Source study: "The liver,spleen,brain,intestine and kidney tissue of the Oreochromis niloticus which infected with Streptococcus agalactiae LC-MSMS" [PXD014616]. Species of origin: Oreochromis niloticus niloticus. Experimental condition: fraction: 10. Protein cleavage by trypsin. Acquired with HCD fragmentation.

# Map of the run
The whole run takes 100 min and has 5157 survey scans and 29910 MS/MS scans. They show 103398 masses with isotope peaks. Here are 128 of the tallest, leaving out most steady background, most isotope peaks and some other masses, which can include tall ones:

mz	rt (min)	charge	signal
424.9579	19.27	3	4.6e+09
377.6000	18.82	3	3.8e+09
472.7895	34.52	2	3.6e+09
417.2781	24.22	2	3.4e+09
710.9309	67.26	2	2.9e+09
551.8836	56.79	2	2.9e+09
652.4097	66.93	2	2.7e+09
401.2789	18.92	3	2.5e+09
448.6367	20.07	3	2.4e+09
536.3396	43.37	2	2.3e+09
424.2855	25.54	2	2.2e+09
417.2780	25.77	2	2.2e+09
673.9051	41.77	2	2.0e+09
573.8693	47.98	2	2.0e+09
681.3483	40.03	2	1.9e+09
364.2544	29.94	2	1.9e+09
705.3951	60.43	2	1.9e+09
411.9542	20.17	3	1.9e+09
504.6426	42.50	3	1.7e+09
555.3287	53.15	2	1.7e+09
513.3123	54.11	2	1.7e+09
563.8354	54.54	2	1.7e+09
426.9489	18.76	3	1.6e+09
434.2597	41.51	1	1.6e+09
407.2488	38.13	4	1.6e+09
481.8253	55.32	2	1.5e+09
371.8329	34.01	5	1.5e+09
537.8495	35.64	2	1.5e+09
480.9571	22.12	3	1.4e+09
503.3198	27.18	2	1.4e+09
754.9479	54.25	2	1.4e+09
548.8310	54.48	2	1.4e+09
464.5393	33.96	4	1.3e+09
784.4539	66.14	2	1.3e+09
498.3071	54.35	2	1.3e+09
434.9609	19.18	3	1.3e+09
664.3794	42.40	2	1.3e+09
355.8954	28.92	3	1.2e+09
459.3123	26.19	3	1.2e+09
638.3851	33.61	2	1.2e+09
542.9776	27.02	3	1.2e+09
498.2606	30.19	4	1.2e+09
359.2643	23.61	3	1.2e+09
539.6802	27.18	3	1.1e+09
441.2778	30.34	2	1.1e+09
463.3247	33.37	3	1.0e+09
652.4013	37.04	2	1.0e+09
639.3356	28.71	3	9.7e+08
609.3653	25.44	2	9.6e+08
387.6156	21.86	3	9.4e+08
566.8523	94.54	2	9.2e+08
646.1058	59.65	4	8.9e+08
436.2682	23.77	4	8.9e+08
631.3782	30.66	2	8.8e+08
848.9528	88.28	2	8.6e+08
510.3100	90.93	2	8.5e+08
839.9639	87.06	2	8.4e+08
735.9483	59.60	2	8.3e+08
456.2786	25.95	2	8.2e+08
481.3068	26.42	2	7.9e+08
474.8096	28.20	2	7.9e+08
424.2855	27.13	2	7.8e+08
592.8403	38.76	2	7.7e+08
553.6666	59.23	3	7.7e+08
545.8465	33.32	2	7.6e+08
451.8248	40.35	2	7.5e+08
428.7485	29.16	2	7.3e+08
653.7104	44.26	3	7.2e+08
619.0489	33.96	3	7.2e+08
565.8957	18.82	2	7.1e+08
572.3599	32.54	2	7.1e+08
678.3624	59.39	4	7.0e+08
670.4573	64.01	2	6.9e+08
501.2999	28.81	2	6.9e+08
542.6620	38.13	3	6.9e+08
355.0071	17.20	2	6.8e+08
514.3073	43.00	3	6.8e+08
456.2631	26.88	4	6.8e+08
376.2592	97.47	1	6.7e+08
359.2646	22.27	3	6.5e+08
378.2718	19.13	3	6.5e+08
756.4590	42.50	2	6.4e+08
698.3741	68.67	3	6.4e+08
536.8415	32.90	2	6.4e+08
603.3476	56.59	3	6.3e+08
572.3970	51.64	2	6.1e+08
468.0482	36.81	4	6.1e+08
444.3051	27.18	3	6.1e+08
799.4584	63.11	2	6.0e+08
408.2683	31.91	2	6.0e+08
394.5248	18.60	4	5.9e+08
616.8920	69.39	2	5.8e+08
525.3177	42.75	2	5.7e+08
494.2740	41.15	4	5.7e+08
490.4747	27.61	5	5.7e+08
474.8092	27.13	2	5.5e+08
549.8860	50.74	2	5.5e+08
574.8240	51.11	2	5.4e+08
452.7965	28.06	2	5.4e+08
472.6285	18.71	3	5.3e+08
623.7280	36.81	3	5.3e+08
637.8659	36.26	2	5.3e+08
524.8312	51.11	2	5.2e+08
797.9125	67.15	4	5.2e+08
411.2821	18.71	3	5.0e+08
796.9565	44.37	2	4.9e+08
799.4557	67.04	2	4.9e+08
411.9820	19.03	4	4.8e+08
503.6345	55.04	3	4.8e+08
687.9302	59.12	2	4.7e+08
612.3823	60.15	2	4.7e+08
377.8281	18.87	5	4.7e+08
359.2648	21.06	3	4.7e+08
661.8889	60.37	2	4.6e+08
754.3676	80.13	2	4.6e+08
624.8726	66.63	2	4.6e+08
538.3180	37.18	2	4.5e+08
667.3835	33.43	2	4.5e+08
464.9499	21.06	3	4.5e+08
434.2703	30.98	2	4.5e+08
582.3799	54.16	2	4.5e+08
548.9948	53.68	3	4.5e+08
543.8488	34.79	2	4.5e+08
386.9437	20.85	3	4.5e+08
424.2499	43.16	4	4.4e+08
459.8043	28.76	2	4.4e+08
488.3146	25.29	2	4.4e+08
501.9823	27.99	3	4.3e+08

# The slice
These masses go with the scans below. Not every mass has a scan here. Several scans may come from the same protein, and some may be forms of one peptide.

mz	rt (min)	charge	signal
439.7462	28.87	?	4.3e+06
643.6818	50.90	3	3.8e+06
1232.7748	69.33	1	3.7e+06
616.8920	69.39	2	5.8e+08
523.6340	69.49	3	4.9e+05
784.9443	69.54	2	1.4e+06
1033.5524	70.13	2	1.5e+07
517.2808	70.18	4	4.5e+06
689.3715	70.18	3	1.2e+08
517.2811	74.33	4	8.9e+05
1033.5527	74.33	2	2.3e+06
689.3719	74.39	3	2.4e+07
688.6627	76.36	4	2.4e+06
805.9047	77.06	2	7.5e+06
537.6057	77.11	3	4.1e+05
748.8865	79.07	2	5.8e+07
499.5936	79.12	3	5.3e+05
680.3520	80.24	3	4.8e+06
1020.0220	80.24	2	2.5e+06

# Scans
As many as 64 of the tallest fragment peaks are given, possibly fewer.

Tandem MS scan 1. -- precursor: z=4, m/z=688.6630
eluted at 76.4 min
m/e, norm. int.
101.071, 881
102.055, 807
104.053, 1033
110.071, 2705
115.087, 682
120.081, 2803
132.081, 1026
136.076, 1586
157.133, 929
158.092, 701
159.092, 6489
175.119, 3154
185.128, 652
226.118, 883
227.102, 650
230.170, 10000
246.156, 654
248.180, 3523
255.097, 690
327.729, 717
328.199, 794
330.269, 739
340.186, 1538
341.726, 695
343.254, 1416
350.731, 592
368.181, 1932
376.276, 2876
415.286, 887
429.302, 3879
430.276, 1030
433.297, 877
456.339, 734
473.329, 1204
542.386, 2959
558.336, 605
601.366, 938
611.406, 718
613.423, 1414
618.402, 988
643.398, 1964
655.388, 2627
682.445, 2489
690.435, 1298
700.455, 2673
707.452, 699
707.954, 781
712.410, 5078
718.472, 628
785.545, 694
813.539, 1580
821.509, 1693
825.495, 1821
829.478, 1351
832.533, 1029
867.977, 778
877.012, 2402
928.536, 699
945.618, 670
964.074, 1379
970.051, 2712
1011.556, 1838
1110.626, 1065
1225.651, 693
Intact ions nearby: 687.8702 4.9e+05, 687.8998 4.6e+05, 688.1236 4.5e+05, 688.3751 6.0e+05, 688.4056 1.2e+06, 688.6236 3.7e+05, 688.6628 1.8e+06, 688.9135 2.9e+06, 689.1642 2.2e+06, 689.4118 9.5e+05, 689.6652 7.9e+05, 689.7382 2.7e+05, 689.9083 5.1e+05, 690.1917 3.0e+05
First choice: K[+229.1629]AIASLWGK[+229.1629]IDVGEIGPQALAR
Assignment confidence: secure, 98%
Protein: a variant or close relative of Hemoglobin subunit epsilon 1 (HBE1, A0A669DNM1)
What each peak is: 101.071 = imm(Q) | 102.055 = imm(E) | 157.133 = internal AI-CO | 158.092 = y1-NH3 | 159.092 = imm(W) | 175.119 = y1 | 185.128 = internal AI | 226.118 = internal PQ | 230.170 = tag ion | 246.156 = y2 | 328.199 = y6++ | 330.269 = a1 | 341.726 = b5-H2O++ | 350.731 = b5++ | 415.286 = internal GK[+229.1629] | 429.302 = b2 | 430.276 = y4 | 542.386 = b3 | 558.336 = y5 | 601.366 = internal WGK[+229.1629] | 613.423 = b4 | 643.398 = internal GK[+229.1629]ID | 655.388 = y6 | 682.445 = b5-H2O | 700.455 = b5 | 707.452 = b9++ | 707.954 = b9++ iso1 | 712.410 = y7 | 785.545 = a6 | 813.539 = b6 | 821.509 = b11++ | 825.495 = y8 | 877.012 = y15++ | 964.074 = b14++ | 970.051 = y16++ | 1011.556 = y10 | 1110.626 = y11 | 1225.651 = y12

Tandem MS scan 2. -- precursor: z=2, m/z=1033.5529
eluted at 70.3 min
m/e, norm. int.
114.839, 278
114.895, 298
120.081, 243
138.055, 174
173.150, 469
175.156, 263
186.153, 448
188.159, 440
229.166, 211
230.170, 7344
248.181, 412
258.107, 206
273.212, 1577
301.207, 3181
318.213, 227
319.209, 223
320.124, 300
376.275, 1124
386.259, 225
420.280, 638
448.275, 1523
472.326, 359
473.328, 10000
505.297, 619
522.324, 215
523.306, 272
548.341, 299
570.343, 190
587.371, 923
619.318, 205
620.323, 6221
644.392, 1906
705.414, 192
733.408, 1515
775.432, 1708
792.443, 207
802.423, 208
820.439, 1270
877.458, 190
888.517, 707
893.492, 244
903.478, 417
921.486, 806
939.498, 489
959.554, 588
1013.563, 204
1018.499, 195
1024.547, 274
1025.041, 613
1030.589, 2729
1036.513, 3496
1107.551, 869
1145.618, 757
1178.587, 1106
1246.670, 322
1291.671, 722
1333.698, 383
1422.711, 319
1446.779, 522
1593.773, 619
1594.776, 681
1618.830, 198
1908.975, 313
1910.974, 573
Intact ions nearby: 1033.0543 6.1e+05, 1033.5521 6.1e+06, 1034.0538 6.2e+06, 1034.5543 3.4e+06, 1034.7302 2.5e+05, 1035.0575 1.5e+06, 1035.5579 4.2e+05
First choice: [+229.1629]-AFGDLSTN[+0.9840]AAIMGNPK[+229.1629]
Assignment confidence: secure, 99%
Protein: a variant or close relative of Hemoglobin subunit epsilon 1 (HBE1, A0A669DNM1)
What each peak is: 120.081 = imm(F) | 230.170 = tag ion | 258.107 = internal N[+0.9840]AA | 273.212 = a1 | 301.207 = b1 | 320.124 = internal FGD | 376.275 = y1 | 420.280 = a2 | 448.275 = b2 | 473.328 = y2 | 505.297 = b3 | 570.343 = y3-NH3 | 587.371 = y3 | 620.323 = b4 | 644.392 = y4 | 705.414 = a5 | 733.408 = b5 | 775.432 = y5 | 792.443 = a6 | 802.423 = b6-H2O | 820.439 = b6 | 888.517 = y6 | 893.492 = a7 | 903.478 = b7-H2O | 921.486 = b7 | 959.554 = y7 | 1013.563 = y8-NH3 | 1018.499 = b8-H2O | 1024.547 = p-H2O++ | 1025.041 = p-NH3++ | 1030.589 = y8 | 1036.513 = b8 | 1107.551 = b9 | 1145.618 = y9 | 1178.587 = b10 | 1246.670 = y10 | 1291.671 = b11 | 1333.698 = y11 | 1422.711 = b12 | 1446.779 = y12 | 1593.773 = b14 | 1594.776 = b14 iso1 | 1618.830 = y14

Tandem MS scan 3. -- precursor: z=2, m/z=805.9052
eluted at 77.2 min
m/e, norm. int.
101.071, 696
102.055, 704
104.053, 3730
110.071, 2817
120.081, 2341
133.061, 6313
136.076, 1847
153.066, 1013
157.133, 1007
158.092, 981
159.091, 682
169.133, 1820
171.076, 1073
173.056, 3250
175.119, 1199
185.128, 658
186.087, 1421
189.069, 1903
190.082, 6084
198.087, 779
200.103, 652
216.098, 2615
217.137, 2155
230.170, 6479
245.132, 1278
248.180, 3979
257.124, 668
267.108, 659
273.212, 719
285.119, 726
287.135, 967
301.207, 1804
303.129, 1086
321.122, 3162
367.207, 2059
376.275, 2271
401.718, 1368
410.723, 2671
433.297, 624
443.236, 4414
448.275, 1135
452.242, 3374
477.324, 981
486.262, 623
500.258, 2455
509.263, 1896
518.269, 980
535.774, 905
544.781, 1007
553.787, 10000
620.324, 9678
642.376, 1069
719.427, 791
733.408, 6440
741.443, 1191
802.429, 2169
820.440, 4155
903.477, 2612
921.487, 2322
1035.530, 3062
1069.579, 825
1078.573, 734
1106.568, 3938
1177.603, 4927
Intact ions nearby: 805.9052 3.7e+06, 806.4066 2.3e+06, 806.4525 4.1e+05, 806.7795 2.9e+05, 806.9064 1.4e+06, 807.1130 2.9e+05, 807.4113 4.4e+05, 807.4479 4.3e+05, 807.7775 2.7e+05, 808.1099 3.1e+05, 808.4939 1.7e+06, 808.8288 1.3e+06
Compared with scan 2, this peptide measures about 455.30 Da lighter. Recurring here: that scan's b1, b2, b4, b5, b6 and b7.
First choice: [+229.1629]-AFGDLSTNAAIMGN
Assignment confidence: secure, 99%
Protein: a variant or close relative of Hemoglobin subunit epsilon 1 (HBE1, A0A669DNM1)
What each peak is: 104.053 = imm(M) | 120.081 = imm(F) | 133.061 = y1 | 157.133 = internal AI-CO | 158.092 = internal NA-CO | 173.056 = y2-NH3 | 185.128 = internal AI | 186.087 = internal NA | 189.069 = internal MG | 190.082 = y2 | 198.087 = internal TN-H2O | 216.098 = internal TN | 217.137 = internal IM-CO | 230.170 = tag ion | 245.132 = internal IM | 257.124 = internal NAA | 273.212 = a1 | 285.119 = internal STN-H2O | 287.135 = internal TNA | 301.207 = b1 | 303.129 = internal STN | 321.122 = y3 | 448.275 = b2 | 620.324 = b4 | 733.408 = b5 | 802.429 = b6-H2O | 820.440 = b6 | 903.477 = b7-H2O | 921.487 = b7 | 1035.530 = b8 | 1078.573 = a9 | 1106.568 = b9 | 1177.603 = b10

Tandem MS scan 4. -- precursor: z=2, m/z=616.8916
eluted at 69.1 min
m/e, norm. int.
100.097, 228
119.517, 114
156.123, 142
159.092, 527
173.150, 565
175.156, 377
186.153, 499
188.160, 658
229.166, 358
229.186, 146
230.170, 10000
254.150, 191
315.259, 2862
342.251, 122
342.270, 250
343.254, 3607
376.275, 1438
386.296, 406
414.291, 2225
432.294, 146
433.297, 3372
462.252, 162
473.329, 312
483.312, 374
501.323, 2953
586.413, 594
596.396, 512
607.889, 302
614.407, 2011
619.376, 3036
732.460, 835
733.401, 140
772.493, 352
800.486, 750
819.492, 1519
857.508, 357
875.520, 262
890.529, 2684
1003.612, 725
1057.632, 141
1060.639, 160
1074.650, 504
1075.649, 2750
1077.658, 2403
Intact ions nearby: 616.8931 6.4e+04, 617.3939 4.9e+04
First choice: [+229.1629]-IASLWGK[+229.1629]
Assignment confidence: secure, 99%
Protein: a variant or close relative of Hemoglobin subunit epsilon 1 (HBE1, A0A669DNM1)
What each peak is: 159.092 = imm(W) | 230.170 = tag ion | 315.259 = a1 | 343.254 = b1 | 376.275 = y1 | 386.296 = a2 | 414.291 = b2 | 433.297 = y2 | 473.329 = a3 | 483.312 = b3-H2O | 501.323 = b3 | 586.413 = a4 | 596.396 = b4-H2O | 607.889 = p-H2O++ | 614.407 = b4 | 619.376 = y3 | 732.460 = y4 | 772.493 = a5 | 800.486 = b5 | 819.492 = y5 | 857.508 = b6 | 890.529 = y6

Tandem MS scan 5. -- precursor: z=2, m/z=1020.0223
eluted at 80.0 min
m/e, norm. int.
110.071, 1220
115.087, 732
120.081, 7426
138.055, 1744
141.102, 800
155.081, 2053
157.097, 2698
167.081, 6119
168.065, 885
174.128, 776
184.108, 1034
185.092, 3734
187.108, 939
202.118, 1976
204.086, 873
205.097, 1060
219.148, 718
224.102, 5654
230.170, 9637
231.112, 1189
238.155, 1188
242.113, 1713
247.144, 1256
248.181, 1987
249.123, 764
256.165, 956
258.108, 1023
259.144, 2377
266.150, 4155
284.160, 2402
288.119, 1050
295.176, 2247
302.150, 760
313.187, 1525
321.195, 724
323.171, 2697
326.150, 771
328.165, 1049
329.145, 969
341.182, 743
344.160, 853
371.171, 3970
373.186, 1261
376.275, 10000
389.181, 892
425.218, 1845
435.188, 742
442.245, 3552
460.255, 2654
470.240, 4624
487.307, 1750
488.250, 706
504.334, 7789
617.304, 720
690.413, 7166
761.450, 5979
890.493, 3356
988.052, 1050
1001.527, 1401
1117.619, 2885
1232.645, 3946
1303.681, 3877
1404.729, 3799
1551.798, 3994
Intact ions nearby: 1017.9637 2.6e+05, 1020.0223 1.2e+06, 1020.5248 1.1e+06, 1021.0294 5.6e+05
First choice: FGPSVFTADVQEAWQK[+229.1629]
Assignment confidence: secure, 99%
Protein: a variant or close relative of Hemoglobin subunit epsilon 1 (HBE1, A0A669DNM1)
What each peak is: 120.081 = imm(F) | 155.081 = internal GP | 157.097 = internal PS-CO | 167.081 = internal PS-H2O | 185.092 = internal PS | 187.108 = internal SV | 205.097 = b2 | 219.148 = internal VF-CO | 224.102 = internal GPS-H2O | 230.170 = tag ion | 231.112 = internal FT-H2O | 242.113 = internal GPS | 247.144 = internal VF | 249.123 = internal FT | 258.108 = internal QE | 266.150 = internal PSV-H2O | 284.160 = internal PSV | 288.119 = internal TAD | 302.150 = b3 | 329.145 = internal QEA | 341.182 = internal GPSV | 371.171 = b4-H2O | 376.275 = y1 | 389.181 = b4 | 435.188 = internal FTAD | 460.255 = a5 | 470.240 = b5-H2O | 487.307 = y2-NH3 | 488.250 = b5 | 504.334 = y2 | 617.304 = b6-H2O | 690.413 = y3 | 761.450 = y4 | 890.493 = y5 | 1001.527 = y6-NH3 | 1117.619 = y7 | 1232.645 = y8 | 1303.681 = y9 | 1404.729 = y10 | 1551.798 = y11

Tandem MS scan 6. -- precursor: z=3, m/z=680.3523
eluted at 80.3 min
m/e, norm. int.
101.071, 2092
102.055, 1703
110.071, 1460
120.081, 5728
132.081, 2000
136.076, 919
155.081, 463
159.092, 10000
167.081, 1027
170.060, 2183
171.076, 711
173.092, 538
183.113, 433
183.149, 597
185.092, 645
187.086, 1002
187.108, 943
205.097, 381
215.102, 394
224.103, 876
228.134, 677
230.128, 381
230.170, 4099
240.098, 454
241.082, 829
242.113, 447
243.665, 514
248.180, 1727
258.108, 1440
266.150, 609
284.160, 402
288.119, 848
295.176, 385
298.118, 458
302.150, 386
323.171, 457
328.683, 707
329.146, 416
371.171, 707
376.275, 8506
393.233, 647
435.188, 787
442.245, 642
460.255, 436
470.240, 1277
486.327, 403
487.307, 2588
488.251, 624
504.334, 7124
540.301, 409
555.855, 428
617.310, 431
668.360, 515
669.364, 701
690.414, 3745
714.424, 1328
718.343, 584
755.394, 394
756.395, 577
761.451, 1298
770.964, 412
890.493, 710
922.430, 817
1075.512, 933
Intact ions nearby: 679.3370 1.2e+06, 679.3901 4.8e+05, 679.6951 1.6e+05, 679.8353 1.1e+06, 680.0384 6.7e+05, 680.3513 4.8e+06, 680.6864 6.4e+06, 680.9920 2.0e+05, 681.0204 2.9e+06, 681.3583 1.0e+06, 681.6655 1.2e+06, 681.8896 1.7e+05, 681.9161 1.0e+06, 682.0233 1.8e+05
The same neutral mass as scan 5, in a different charge state and at about the same time. Recurring here: scan 5's b2, b3, b5, y1, y2, y3, y4 and y5.
First choice: FGPSVFTADVQEAWQK[+229.1629]
Assignment confidence: secure, 99%
Protein: a variant or close relative of Hemoglobin subunit epsilon 1 (HBE1, A0A669DNM1)
What each peak is: 101.071 = imm(Q) | 102.055 = imm(E) | 120.081 = imm(F) | 155.081 = internal GP | 159.092 = imm(W) | 167.081 = internal PS-H2O | 173.092 = internal TA | 185.092 = internal PS | 187.086 = b2-H2O | 187.108 = internal SV | 205.097 = b2 | 215.102 = internal DV | 224.103 = internal GPS-H2O | 228.134 = internal VQ | 230.170 = tag ion | 240.098 = internal QE-H2O | 242.113 = internal GPS | 258.108 = internal QE | 266.150 = internal PSV-H2O | 284.160 = internal PSV | 288.119 = internal TAD | 302.150 = b3 | 329.146 = internal QEA | 371.171 = b4-H2O | 376.275 = y1 | 435.188 = internal FTAD | 460.255 = a5 | 470.240 = b5-H2O | 486.327 = y2-H2O | 487.307 = y2-NH3 | 488.251 = b5 | 504.334 = y2 | 617.310 = b6-H2O | 690.414 = y3 | 761.451 = y4 | 890.493 = y5 | 922.430 = b9

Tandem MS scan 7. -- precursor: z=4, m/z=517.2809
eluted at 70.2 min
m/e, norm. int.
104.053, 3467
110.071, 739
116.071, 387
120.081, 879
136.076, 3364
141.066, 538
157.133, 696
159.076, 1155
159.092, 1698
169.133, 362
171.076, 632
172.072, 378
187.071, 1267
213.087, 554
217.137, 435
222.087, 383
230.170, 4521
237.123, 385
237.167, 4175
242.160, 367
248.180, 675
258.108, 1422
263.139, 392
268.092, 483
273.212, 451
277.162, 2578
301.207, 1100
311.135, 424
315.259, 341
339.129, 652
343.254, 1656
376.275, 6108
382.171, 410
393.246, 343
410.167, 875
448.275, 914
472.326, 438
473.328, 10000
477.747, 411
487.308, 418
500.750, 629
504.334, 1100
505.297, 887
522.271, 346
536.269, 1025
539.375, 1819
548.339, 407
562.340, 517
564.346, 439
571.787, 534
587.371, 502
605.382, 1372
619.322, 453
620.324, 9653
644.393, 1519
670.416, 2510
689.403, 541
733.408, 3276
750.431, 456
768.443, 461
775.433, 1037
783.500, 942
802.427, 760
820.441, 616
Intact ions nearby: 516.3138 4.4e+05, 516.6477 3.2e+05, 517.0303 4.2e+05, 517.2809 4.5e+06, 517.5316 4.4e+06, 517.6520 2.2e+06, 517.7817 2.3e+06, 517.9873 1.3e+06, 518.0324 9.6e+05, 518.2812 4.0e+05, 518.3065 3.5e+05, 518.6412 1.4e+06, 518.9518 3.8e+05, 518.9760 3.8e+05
Same neutral mass as scan 2, in a different charge state and at about the same time. Shared peaks include that scan's b4, b5, b6, y1, y2, y3, y4 and y5.
First choice: [+229.1629]-AFGDLSTN[+0.9840]AAIMGNPK[+229.1629]
Assignment confidence: favoured, 80%
Competing matches: [+229.1629]-AFGDLSTNAAIMGNPK[+229.1629] selected as M+1 - outside chance, 15%
The 1 Da shift has two readings: isotope or deamidation.
Protein: a variant or close relative of Hemoglobin subunit epsilon 1 (HBE1, A0A669DNM1)
What each peak is for the leading candidate: 104.053 = imm(M) | 120.081 = imm(F) | 159.076 = internal N[+0.9840]A-CO | 172.072 = internal GN | 187.071 = internal N[+0.9840]A | 230.170 = tag ion | 237.167 = y2++ | 258.108 = internal N[+0.9840]AA | 273.212 = a1 | 301.207 = b1 | 376.275 = y1 | 448.275 = b2 | 473.328 = y2 | 505.297 = b3 | 587.371 = y3 | 620.324 = b4 | 644.393 = y4 | 733.408 = b5 | 775.433 = y5 | 802.427 = b6-H2O | 820.441 = b6

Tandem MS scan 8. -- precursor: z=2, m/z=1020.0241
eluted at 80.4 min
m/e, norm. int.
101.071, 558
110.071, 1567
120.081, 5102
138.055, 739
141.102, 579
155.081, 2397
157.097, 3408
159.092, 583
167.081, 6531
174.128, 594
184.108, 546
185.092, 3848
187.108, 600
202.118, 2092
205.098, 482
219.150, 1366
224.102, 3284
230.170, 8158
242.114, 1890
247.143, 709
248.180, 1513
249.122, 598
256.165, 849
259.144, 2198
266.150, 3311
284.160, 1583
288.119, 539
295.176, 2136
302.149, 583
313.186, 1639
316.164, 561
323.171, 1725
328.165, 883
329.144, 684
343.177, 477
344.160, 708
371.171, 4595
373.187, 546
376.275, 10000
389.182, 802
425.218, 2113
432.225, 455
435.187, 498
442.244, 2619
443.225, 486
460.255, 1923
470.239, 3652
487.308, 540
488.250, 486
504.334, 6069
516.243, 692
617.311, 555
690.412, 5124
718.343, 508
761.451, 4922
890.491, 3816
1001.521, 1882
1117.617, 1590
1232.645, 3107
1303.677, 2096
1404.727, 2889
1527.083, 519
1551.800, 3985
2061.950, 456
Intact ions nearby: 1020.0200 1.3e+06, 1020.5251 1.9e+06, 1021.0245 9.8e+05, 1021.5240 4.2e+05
The same neutral mass as scan 6, in a different charge state and at about the same time. Shared peaks include that scan's b2, b3, b5, y1, y2, y3, y4 and y5.
First choice: FGPSVFTADVQEAWQK[+229.1629]
Assignment confidence: secure, 99%
Protein: a variant or close relative of Hemoglobin subunit epsilon 1 (HBE1, A0A669DNM1)
What each peak is: 101.071 = imm(Q) | 120.081 = imm(F) | 155.081 = internal GP | 157.097 = internal PS-CO | 159.092 = imm(W) | 167.081 = internal PS-H2O | 185.092 = internal PS | 187.108 = internal SV | 205.098 = b2 | 219.150 = internal VF-CO | 224.102 = internal GPS-H2O | 230.170 = tag ion | 242.114 = internal GPS | 247.143 = internal VF | 249.122 = internal FT | 266.150 = internal PSV-H2O | 284.160 = internal PSV | 288.119 = internal TAD | 302.149 = b3 | 329.144 = internal QEA | 371.171 = b4-H2O | 376.275 = y1 | 389.182 = b4 | 435.187 = internal FTAD | 460.255 = a5 | 470.239 = b5-H2O | 487.308 = y2-NH3 | 488.250 = b5 | 504.334 = y2 | 617.311 = b6-H2O | 690.412 = y3 | 761.451 = y4 | 890.491 = y5 | 1001.521 = y6-NH3 | 1117.617 = y7 | 1232.645 = y8 | 1303.677 = y9 | 1404.727 = y10 | 1551.800 = y11

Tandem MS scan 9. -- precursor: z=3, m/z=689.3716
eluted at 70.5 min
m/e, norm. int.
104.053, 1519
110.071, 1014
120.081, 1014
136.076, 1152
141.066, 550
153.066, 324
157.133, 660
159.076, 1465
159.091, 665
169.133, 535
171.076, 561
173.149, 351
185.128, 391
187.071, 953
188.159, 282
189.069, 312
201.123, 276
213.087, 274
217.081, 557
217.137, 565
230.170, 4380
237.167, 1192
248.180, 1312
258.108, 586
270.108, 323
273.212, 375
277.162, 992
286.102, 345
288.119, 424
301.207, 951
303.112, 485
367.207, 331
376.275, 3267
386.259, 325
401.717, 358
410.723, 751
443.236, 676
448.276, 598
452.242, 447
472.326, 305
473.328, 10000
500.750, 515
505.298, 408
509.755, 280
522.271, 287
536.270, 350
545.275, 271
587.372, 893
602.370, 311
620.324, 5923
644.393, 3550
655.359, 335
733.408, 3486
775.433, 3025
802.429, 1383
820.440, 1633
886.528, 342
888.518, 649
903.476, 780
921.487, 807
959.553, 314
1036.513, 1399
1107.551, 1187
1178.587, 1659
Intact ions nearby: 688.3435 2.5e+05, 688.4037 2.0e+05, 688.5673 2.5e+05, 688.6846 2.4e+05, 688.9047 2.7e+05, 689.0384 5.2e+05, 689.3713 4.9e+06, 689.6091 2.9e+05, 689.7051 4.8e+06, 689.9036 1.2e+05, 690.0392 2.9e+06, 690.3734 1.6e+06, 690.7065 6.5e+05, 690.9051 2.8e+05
The same neutral mass as scan 2, in a different charge state and at about the same time. The peaks in common include that scan's b10, y1, y2, y3, y4, y5, y6 and y7.
First choice: [+229.1629]-AFGDLSTN[+0.9840]AAIMGNPK[+229.1629]
Assignment confidence: secure, 99%
Protein: a variant or close relative of Hemoglobin subunit epsilon 1 (HBE1, A0A669DNM1)
What each peak is: 104.053 = imm(M) | 120.081 = imm(F) | 157.133 = internal AI-CO | 159.076 = internal N[+0.9840]A-CO | 185.128 = internal AI | 187.071 = internal N[+0.9840]A | 189.069 = internal MG | 201.123 = internal LS | 217.081 = internal TN[+0.9840] | 230.170 = tag ion | 237.167 = y2++ | 258.108 = internal N[+0.9840]AA | 270.108 = internal TN[+0.9840]A-H2O | 273.212 = a1 | 288.119 = internal TN[+0.9840]A | 301.207 = b1 | 303.112 = internal MGN | 376.275 = y1 | 448.276 = b2 | 473.328 = y2 | 505.298 = b3 | 587.372 = y3 | 620.324 = b4 | 644.393 = y4 | 733.408 = b5 | 775.433 = y5 | 802.429 = b6-H2O | 820.440 = b6 | 888.518 = y6 | 903.476 = b7-H2O | 921.487 = b7 | 959.553 = y7 | 1036.513 = b8 | 1107.551 = b9 | 1178.587 = b10

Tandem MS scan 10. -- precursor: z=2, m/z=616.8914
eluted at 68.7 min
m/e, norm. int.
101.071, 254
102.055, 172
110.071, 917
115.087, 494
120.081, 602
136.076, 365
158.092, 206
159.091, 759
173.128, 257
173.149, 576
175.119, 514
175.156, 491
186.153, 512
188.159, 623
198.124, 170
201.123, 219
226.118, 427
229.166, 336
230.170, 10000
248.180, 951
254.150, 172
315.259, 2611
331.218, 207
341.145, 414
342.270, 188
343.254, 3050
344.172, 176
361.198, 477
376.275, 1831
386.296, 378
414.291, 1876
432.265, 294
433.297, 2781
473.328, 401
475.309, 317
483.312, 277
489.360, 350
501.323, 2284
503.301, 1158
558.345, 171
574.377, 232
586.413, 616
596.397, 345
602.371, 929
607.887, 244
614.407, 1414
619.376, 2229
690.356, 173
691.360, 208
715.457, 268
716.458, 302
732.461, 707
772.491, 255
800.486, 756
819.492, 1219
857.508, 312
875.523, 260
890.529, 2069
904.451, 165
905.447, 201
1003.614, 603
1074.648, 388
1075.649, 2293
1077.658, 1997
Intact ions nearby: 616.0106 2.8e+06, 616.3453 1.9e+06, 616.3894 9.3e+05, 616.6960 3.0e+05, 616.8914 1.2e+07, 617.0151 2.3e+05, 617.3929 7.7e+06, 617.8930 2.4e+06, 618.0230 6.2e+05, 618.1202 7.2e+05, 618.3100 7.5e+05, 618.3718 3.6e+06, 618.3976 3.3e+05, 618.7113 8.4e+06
Same precursor as scan 4 and at about the same time. Shared peaks include scan 4's b5, b6, y1, y2, y3, y4, y5 and y6.
First choice: [+229.1629]-IASLWGK[+229.1629]
Assignment confidence: secure, 99%
Protein: a variant or close relative of Hemoglobin subunit epsilon 1 (HBE1, A0A669DNM1)
What each peak is: 159.091 = imm(W) | 173.128 = internal SL-CO | 201.123 = internal SL | 230.170 = tag ion | 315.259 = a1 | 343.254 = b1 | 376.275 = y1 | 386.296 = a2 | 414.291 = b2 | 433.297 = y2 | 473.328 = a3 | 483.312 = b3-H2O | 501.323 = b3 | 586.413 = a4 | 596.397 = b4-H2O | 607.887 = p-H2O++ | 614.407 = b4 | 619.376 = y3 | 732.461 = y4 | 772.491 = a5 | 800.486 = b5 | 819.492 = y5 | 857.508 = b6 | 890.529 = y6

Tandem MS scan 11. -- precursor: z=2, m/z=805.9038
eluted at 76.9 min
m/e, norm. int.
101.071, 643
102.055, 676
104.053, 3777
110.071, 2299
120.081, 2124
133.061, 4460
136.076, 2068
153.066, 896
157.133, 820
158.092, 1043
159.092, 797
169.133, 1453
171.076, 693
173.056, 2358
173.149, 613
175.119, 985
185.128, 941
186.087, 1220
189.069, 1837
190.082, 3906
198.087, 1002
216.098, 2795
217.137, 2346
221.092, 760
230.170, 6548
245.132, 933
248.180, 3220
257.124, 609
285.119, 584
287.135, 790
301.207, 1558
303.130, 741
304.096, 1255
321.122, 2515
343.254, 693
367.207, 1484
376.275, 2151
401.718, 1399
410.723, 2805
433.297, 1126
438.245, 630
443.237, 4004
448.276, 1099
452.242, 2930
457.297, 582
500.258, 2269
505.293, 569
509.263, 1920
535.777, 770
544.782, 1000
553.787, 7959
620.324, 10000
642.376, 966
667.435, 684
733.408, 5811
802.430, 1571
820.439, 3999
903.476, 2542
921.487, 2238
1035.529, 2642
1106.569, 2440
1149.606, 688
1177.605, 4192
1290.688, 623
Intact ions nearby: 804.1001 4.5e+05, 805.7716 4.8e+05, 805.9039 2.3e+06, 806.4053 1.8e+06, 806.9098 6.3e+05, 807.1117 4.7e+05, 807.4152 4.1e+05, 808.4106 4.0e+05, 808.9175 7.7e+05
The same precursor as scan 3 and at about the same time. The peaks in common include that scan's b6, b7, b8, b9, b10, y1, y2 and y3.
First choice: [+229.1629]-AFGDLSTNAAIMGN
Assignment confidence: secure, 99%
Protein: a variant or close relative of Hemoglobin subunit epsilon 1 (HBE1, A0A669DNM1)
What each peak is: 104.053 = imm(M) | 120.081 = imm(F) | 133.061 = y1 | 157.133 = internal AI-CO | 158.092 = internal NA-CO | 173.056 = y2-NH3 | 185.128 = internal AI | 186.087 = internal NA | 189.069 = internal MG | 190.082 = y2 | 198.087 = internal TN-H2O | 216.098 = internal TN | 217.137 = internal IM-CO | 230.170 = tag ion | 245.132 = internal IM | 257.124 = internal NAA | 285.119 = internal STN-H2O | 287.135 = internal TNA | 301.207 = b1 | 303.130 = internal STN | 304.096 = y3-NH3 | 321.122 = y3 | 448.276 = b2 | 505.293 = b3 | 620.324 = b4 | 733.408 = b5 | 802.430 = b6-H2O | 820.439 = b6 | 903.476 = b7-H2O | 921.487 = b7 | 1035.529 = b8 | 1106.569 = b9 | 1149.606 = a10 | 1177.605 = b10 | 1290.688 = b11

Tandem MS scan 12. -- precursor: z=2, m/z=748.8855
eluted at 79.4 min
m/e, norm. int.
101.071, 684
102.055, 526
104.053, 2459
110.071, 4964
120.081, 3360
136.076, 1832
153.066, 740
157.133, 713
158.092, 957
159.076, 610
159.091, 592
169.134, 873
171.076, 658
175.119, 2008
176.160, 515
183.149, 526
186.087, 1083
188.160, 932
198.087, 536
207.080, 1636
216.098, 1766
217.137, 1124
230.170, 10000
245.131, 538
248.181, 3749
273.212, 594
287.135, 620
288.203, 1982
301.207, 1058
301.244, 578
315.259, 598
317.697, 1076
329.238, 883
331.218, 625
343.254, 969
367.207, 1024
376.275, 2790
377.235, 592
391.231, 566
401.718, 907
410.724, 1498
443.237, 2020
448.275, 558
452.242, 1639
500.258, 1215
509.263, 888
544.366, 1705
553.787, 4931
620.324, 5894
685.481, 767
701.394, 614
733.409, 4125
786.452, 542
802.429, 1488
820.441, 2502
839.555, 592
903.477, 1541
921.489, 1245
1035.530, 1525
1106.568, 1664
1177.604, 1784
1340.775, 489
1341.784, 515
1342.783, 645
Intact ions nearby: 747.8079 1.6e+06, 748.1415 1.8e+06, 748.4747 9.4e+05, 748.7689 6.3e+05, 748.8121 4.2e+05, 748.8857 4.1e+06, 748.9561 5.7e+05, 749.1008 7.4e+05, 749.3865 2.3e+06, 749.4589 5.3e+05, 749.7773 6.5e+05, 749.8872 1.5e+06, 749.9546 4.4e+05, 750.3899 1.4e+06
Relative to scan 11, the neutral mass is about 114.04 Da lighter. Shared peaks include scan 11's b2, b4, b5, b6, b7, b8, b9 and b10. Moved by the same mass: that scan's y3 to 207.080 (y2 here).
First choice: [+229.1629]-AFGDLSTNAAIMG
Assignment confidence: secure, 99%
Protein: a variant or close relative of Hemoglobin subunit epsilon 1 (HBE1, A0A669DNM1)
What each peak is: 104.053 = imm(M) | 120.081 = imm(F) | 207.080 = y2 | 230.170 = tag ion | 273.212 = a1 | 287.135 = internal TNA | 301.207 = b1 | 448.275 = b2 | 620.324 = b4 | 733.409 = b5 | 802.429 = b6-H2O | 820.441 = b6 | 903.477 = b7-H2O | 921.489 = b7 | 1035.530 = b8 | 1106.568 = b9 | 1177.604 = b10

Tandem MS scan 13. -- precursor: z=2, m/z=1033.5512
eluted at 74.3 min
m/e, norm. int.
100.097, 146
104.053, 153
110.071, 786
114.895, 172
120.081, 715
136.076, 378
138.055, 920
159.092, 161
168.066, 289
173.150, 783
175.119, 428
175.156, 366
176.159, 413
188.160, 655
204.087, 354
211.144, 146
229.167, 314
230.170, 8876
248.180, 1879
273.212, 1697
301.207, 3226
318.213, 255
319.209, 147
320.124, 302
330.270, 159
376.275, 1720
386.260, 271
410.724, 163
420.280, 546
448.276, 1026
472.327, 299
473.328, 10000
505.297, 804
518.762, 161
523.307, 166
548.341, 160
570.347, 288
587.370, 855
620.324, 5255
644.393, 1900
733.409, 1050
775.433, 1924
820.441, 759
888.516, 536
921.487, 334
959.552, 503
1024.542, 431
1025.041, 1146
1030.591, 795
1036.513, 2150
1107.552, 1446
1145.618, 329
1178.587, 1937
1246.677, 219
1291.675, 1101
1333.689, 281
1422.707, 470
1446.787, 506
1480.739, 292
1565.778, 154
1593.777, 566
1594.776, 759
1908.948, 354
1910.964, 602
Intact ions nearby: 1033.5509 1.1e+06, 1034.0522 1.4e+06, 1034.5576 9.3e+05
The same precursor as scan 2, but 4 min later. Shared peaks include scan 2's y4, y5, y6, y7, y8, y9, y11 and y12.
First choice: [+229.1629]-AFGDLSTN[+0.9840]AAIMGNPK[+229.1629]
Assignment confidence: secure, 99%
Protein: a variant or close relative of Hemoglobin subunit epsilon 1 (HBE1, A0A669DNM1)
What each peak is: 104.053 = imm(M) | 120.081 = imm(F) | 230.170 = tag ion | 273.212 = a1 | 301.207 = b1 | 320.124 = internal FGD | 376.275 = y1 | 420.280 = a2 | 448.276 = b2 | 473.328 = y2 | 505.297 = b3 | 570.347 = y3-NH3 | 587.370 = y3 | 620.324 = b4 | 644.393 = y4 | 733.409 = b5 | 775.433 = y5 | 820.441 = b6 | 888.516 = y6 | 921.487 = b7 | 959.552 = y7 | 1024.542 = p-H2O++ | 1025.041 = p-NH3++ | 1030.591 = y8 | 1036.513 = b8 | 1107.552 = b9 | 1145.618 = y9 | 1178.587 = b10 | 1291.675 = b11 | 1333.689 = y11 | 1422.707 = b12 | 1446.787 = y12 | 1565.778 = a14 | 1593.777 = b14 | 1594.776 = b14 iso1

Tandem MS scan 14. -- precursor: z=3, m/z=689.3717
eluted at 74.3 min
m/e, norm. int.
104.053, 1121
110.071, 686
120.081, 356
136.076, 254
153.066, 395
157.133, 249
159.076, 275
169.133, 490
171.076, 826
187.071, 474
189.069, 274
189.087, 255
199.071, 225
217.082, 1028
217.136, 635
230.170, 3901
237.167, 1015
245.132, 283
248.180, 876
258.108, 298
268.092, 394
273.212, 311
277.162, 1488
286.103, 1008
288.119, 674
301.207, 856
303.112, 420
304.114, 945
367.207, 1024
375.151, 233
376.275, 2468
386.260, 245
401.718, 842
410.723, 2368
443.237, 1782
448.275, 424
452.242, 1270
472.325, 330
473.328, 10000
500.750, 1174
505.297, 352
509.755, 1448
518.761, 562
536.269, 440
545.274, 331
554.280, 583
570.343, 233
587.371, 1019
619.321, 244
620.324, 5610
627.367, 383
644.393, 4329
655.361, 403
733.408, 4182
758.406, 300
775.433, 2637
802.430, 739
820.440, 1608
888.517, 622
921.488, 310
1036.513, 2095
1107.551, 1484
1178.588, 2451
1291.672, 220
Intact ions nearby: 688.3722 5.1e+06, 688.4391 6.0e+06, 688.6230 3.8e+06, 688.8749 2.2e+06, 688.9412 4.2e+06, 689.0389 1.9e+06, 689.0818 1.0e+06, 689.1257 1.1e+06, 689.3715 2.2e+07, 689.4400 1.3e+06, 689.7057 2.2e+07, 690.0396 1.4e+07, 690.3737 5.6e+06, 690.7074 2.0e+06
Same precursor as scan 9, but 4 min later. The peaks in common include scan 9's b10, y1, y2, y2++, y3, y4, y5 and y6.
First choice: [+229.1629]-AFGDLSTN[+0.9840]AAIMGNPK[+229.1629]
Assignment confidence: secure, 99%
Protein: a variant or close relative of Hemoglobin subunit epsilon 1 (HBE1, A0A669DNM1)
What each peak is: 104.053 = imm(M) | 120.081 = imm(F) | 159.076 = internal N[+0.9840]A-CO | 171.076 = internal ST-H2O | 187.071 = internal N[+0.9840]A | 189.069 = internal MG | 189.087 = internal ST | 199.071 = internal TN[+0.9840]-H2O | 217.082 = internal TN[+0.9840] | 217.136 = internal IM-CO | 230.170 = tag ion | 237.167 = y2++ | 245.132 = internal IM | 258.108 = internal N[+0.9840]AA | 273.212 = a1 | 286.103 = internal STN[+0.9840]-H2O | 288.119 = internal TN[+0.9840]A | 301.207 = b1 | 303.112 = internal MGN | 304.114 = internal STN[+0.9840] | 375.151 = internal STN[+0.9840]A | 376.275 = y1 | 448.275 = b2 | 473.328 = y2 | 505.297 = b3 | 570.343 = y3-NH3 | 587.371 = y3 | 620.324 = b4 | 627.367 = y4-NH3 | 644.393 = y4 | 733.408 = b5 | 758.406 = y5-NH3 | 775.433 = y5 | 802.430 = b6-H2O | 820.440 = b6 | 888.517 = y6 | 921.488 = b7 | 1036.513 = b8 | 1107.551 = b9 | 1178.588 = b10 | 1291.672 = b11

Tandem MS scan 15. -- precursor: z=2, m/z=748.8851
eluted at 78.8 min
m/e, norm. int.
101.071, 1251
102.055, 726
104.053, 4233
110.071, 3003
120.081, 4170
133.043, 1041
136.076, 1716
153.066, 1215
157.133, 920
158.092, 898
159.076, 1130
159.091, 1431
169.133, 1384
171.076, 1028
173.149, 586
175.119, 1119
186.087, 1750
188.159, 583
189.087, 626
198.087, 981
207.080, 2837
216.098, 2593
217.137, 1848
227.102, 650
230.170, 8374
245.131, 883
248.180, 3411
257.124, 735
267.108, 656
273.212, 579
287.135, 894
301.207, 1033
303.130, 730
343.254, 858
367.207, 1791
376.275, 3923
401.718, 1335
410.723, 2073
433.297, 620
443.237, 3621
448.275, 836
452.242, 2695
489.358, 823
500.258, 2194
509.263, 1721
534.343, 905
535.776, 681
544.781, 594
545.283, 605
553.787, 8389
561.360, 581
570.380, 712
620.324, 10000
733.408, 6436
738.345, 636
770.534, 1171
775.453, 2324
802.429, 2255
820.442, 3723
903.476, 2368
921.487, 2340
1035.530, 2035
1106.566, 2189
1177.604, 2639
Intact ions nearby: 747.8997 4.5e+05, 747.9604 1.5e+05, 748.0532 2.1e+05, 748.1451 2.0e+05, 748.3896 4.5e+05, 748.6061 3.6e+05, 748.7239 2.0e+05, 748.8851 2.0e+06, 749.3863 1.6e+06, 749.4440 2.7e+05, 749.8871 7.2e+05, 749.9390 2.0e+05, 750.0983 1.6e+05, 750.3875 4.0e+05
Same precursor as scan 12. Recurring here: that scan's b4, b5, b6, b7, b8, b9, b10 and y2.
First choice: [+229.1629]-AFGDLSTNAAIMG
Assignment confidence: secure, 99%
Protein: a variant or close relative of Hemoglobin subunit epsilon 1 (HBE1, A0A669DNM1)
What each peak is: 104.053 = imm(M) | 120.081 = imm(F) | 207.080 = y2 | 230.170 = tag ion | 257.124 = internal NAA | 273.212 = a1 | 287.135 = internal TNA | 301.207 = b1 | 303.130 = internal STN | 448.275 = b2 | 620.324 = b4 | 733.408 = b5 | 802.429 = b6-H2O | 820.442 = b6 | 903.476 = b7-H2O | 921.487 = b7 | 1035.530 = b8 | 1106.566 = b9 | 1177.604 = b10

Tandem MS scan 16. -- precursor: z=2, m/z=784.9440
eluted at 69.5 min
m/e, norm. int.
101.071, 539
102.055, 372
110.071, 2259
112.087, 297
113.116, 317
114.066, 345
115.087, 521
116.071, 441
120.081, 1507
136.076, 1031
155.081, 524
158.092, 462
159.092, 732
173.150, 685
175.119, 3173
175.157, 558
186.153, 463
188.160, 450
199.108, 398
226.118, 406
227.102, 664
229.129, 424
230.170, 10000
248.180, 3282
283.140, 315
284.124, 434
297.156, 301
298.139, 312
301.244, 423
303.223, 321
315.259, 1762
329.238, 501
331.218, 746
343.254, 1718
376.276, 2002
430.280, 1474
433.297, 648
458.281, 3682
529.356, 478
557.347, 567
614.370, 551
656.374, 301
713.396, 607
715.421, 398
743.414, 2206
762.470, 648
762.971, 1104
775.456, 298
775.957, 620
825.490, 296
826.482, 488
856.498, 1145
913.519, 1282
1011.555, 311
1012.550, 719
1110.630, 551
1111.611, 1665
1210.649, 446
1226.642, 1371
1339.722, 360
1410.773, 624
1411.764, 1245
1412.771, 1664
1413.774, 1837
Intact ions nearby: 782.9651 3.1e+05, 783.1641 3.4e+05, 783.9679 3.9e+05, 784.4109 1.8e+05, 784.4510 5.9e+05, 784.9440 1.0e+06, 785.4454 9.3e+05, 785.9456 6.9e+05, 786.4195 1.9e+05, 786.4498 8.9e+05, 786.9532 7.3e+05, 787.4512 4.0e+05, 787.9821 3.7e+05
First choice: [+229.1629]-IDVGEIGPQ[+0.9840]ALAR
Assignment confidence: probable, 95%
Protein: a variant or close relative of Hemoglobin subunit epsilon 1 (HBE1, A0A669DNM1)
What each peak is: 102.055 = imm(E) | 112.087 = imm(R-NH3) | 158.092 = y1-NH3 | 175.119 = y1 | 229.129 = y2-NH3 | 230.170 = tag ion | 284.124 = internal GPQ[+0.9840] | 298.139 = internal PQ[+0.9840]A | 315.259 = a1 | 343.254 = b1 | 430.280 = y4 | 458.281 = b2 | 529.356 = a3 | 557.347 = b3 | 614.370 = b4 | 656.374 = y6 | 713.396 = y7 | 715.421 = a5 | 743.414 = b5 | 826.482 = y8 | 856.498 = b6 | 913.519 = b7 | 1012.550 = y10 | 1111.611 = y11 | 1210.649 = b10 | 1226.642 = y12

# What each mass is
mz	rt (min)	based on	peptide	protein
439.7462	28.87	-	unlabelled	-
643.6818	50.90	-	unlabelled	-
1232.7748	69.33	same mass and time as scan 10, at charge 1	[+229.1629]-IASLWGK[+229.1629]	a variant or close relative of HBE1
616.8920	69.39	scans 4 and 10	[+229.1629]-IASLWGK[+229.1629]	a variant or close relative of HBE1
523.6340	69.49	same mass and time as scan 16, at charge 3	[+229.1629]-IDVGEIGPQ[+0.9840]ALAR	a variant or close relative of HBE1
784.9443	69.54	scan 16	[+229.1629]-IDVGEIGPQ[+0.9840]ALAR	a variant or close relative of HBE1
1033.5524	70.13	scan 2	[+229.1629]-AFGDLSTN[+0.9840]AAIMGNPK[+229.1629]	a variant or close relative of HBE1
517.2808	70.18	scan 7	[+229.1629]-AFGDLSTN[+0.9840]AAIMGNPK[+229.1629] (uncertain)	a variant or close relative of HBE1
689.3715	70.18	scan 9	[+229.1629]-AFGDLSTN[+0.9840]AAIMGNPK[+229.1629]	a variant or close relative of HBE1
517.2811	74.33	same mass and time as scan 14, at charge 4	[+229.1629]-AFGDLSTN[+0.9840]AAIMGNPK[+229.1629]	a variant or close relative of HBE1
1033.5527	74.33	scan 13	[+229.1629]-AFGDLSTN[+0.9840]AAIMGNPK[+229.1629]	a variant or close relative of HBE1
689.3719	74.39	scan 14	[+229.1629]-AFGDLSTN[+0.9840]AAIMGNPK[+229.1629]	a variant or close relative of HBE1
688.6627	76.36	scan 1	K[+229.1629]AIASLWGK[+229.1629]IDVGEIGPQALAR	a variant or close relative of HBE1
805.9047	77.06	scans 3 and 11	[+229.1629]-AFGDLSTNAAIMGN	a variant or close relative of HBE1
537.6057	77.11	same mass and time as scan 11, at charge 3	[+229.1629]-AFGDLSTNAAIMGN	a variant or close relative of HBE1
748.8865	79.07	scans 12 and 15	[+229.1629]-AFGDLSTNAAIMG	a variant or close relative of HBE1
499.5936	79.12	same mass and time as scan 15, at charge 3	[+229.1629]-AFGDLSTNAAIMG	a variant or close relative of HBE1
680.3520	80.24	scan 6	FGPSVFTADVQEAWQK[+229.1629]	a variant or close relative of HBE1
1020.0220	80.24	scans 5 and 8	FGPSVFTADVQEAWQK[+229.1629]	a variant or close relative of HBE1

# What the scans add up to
- Scans 1, 2, 3, 4, 5, 6, 7, 8, 9, 10, 11, 12, 13, 14, 15 and 16: 7 peptides of Hemoglobin subunit epsilon 1 (HBE1, A0A669DNM1) or of its close relatives.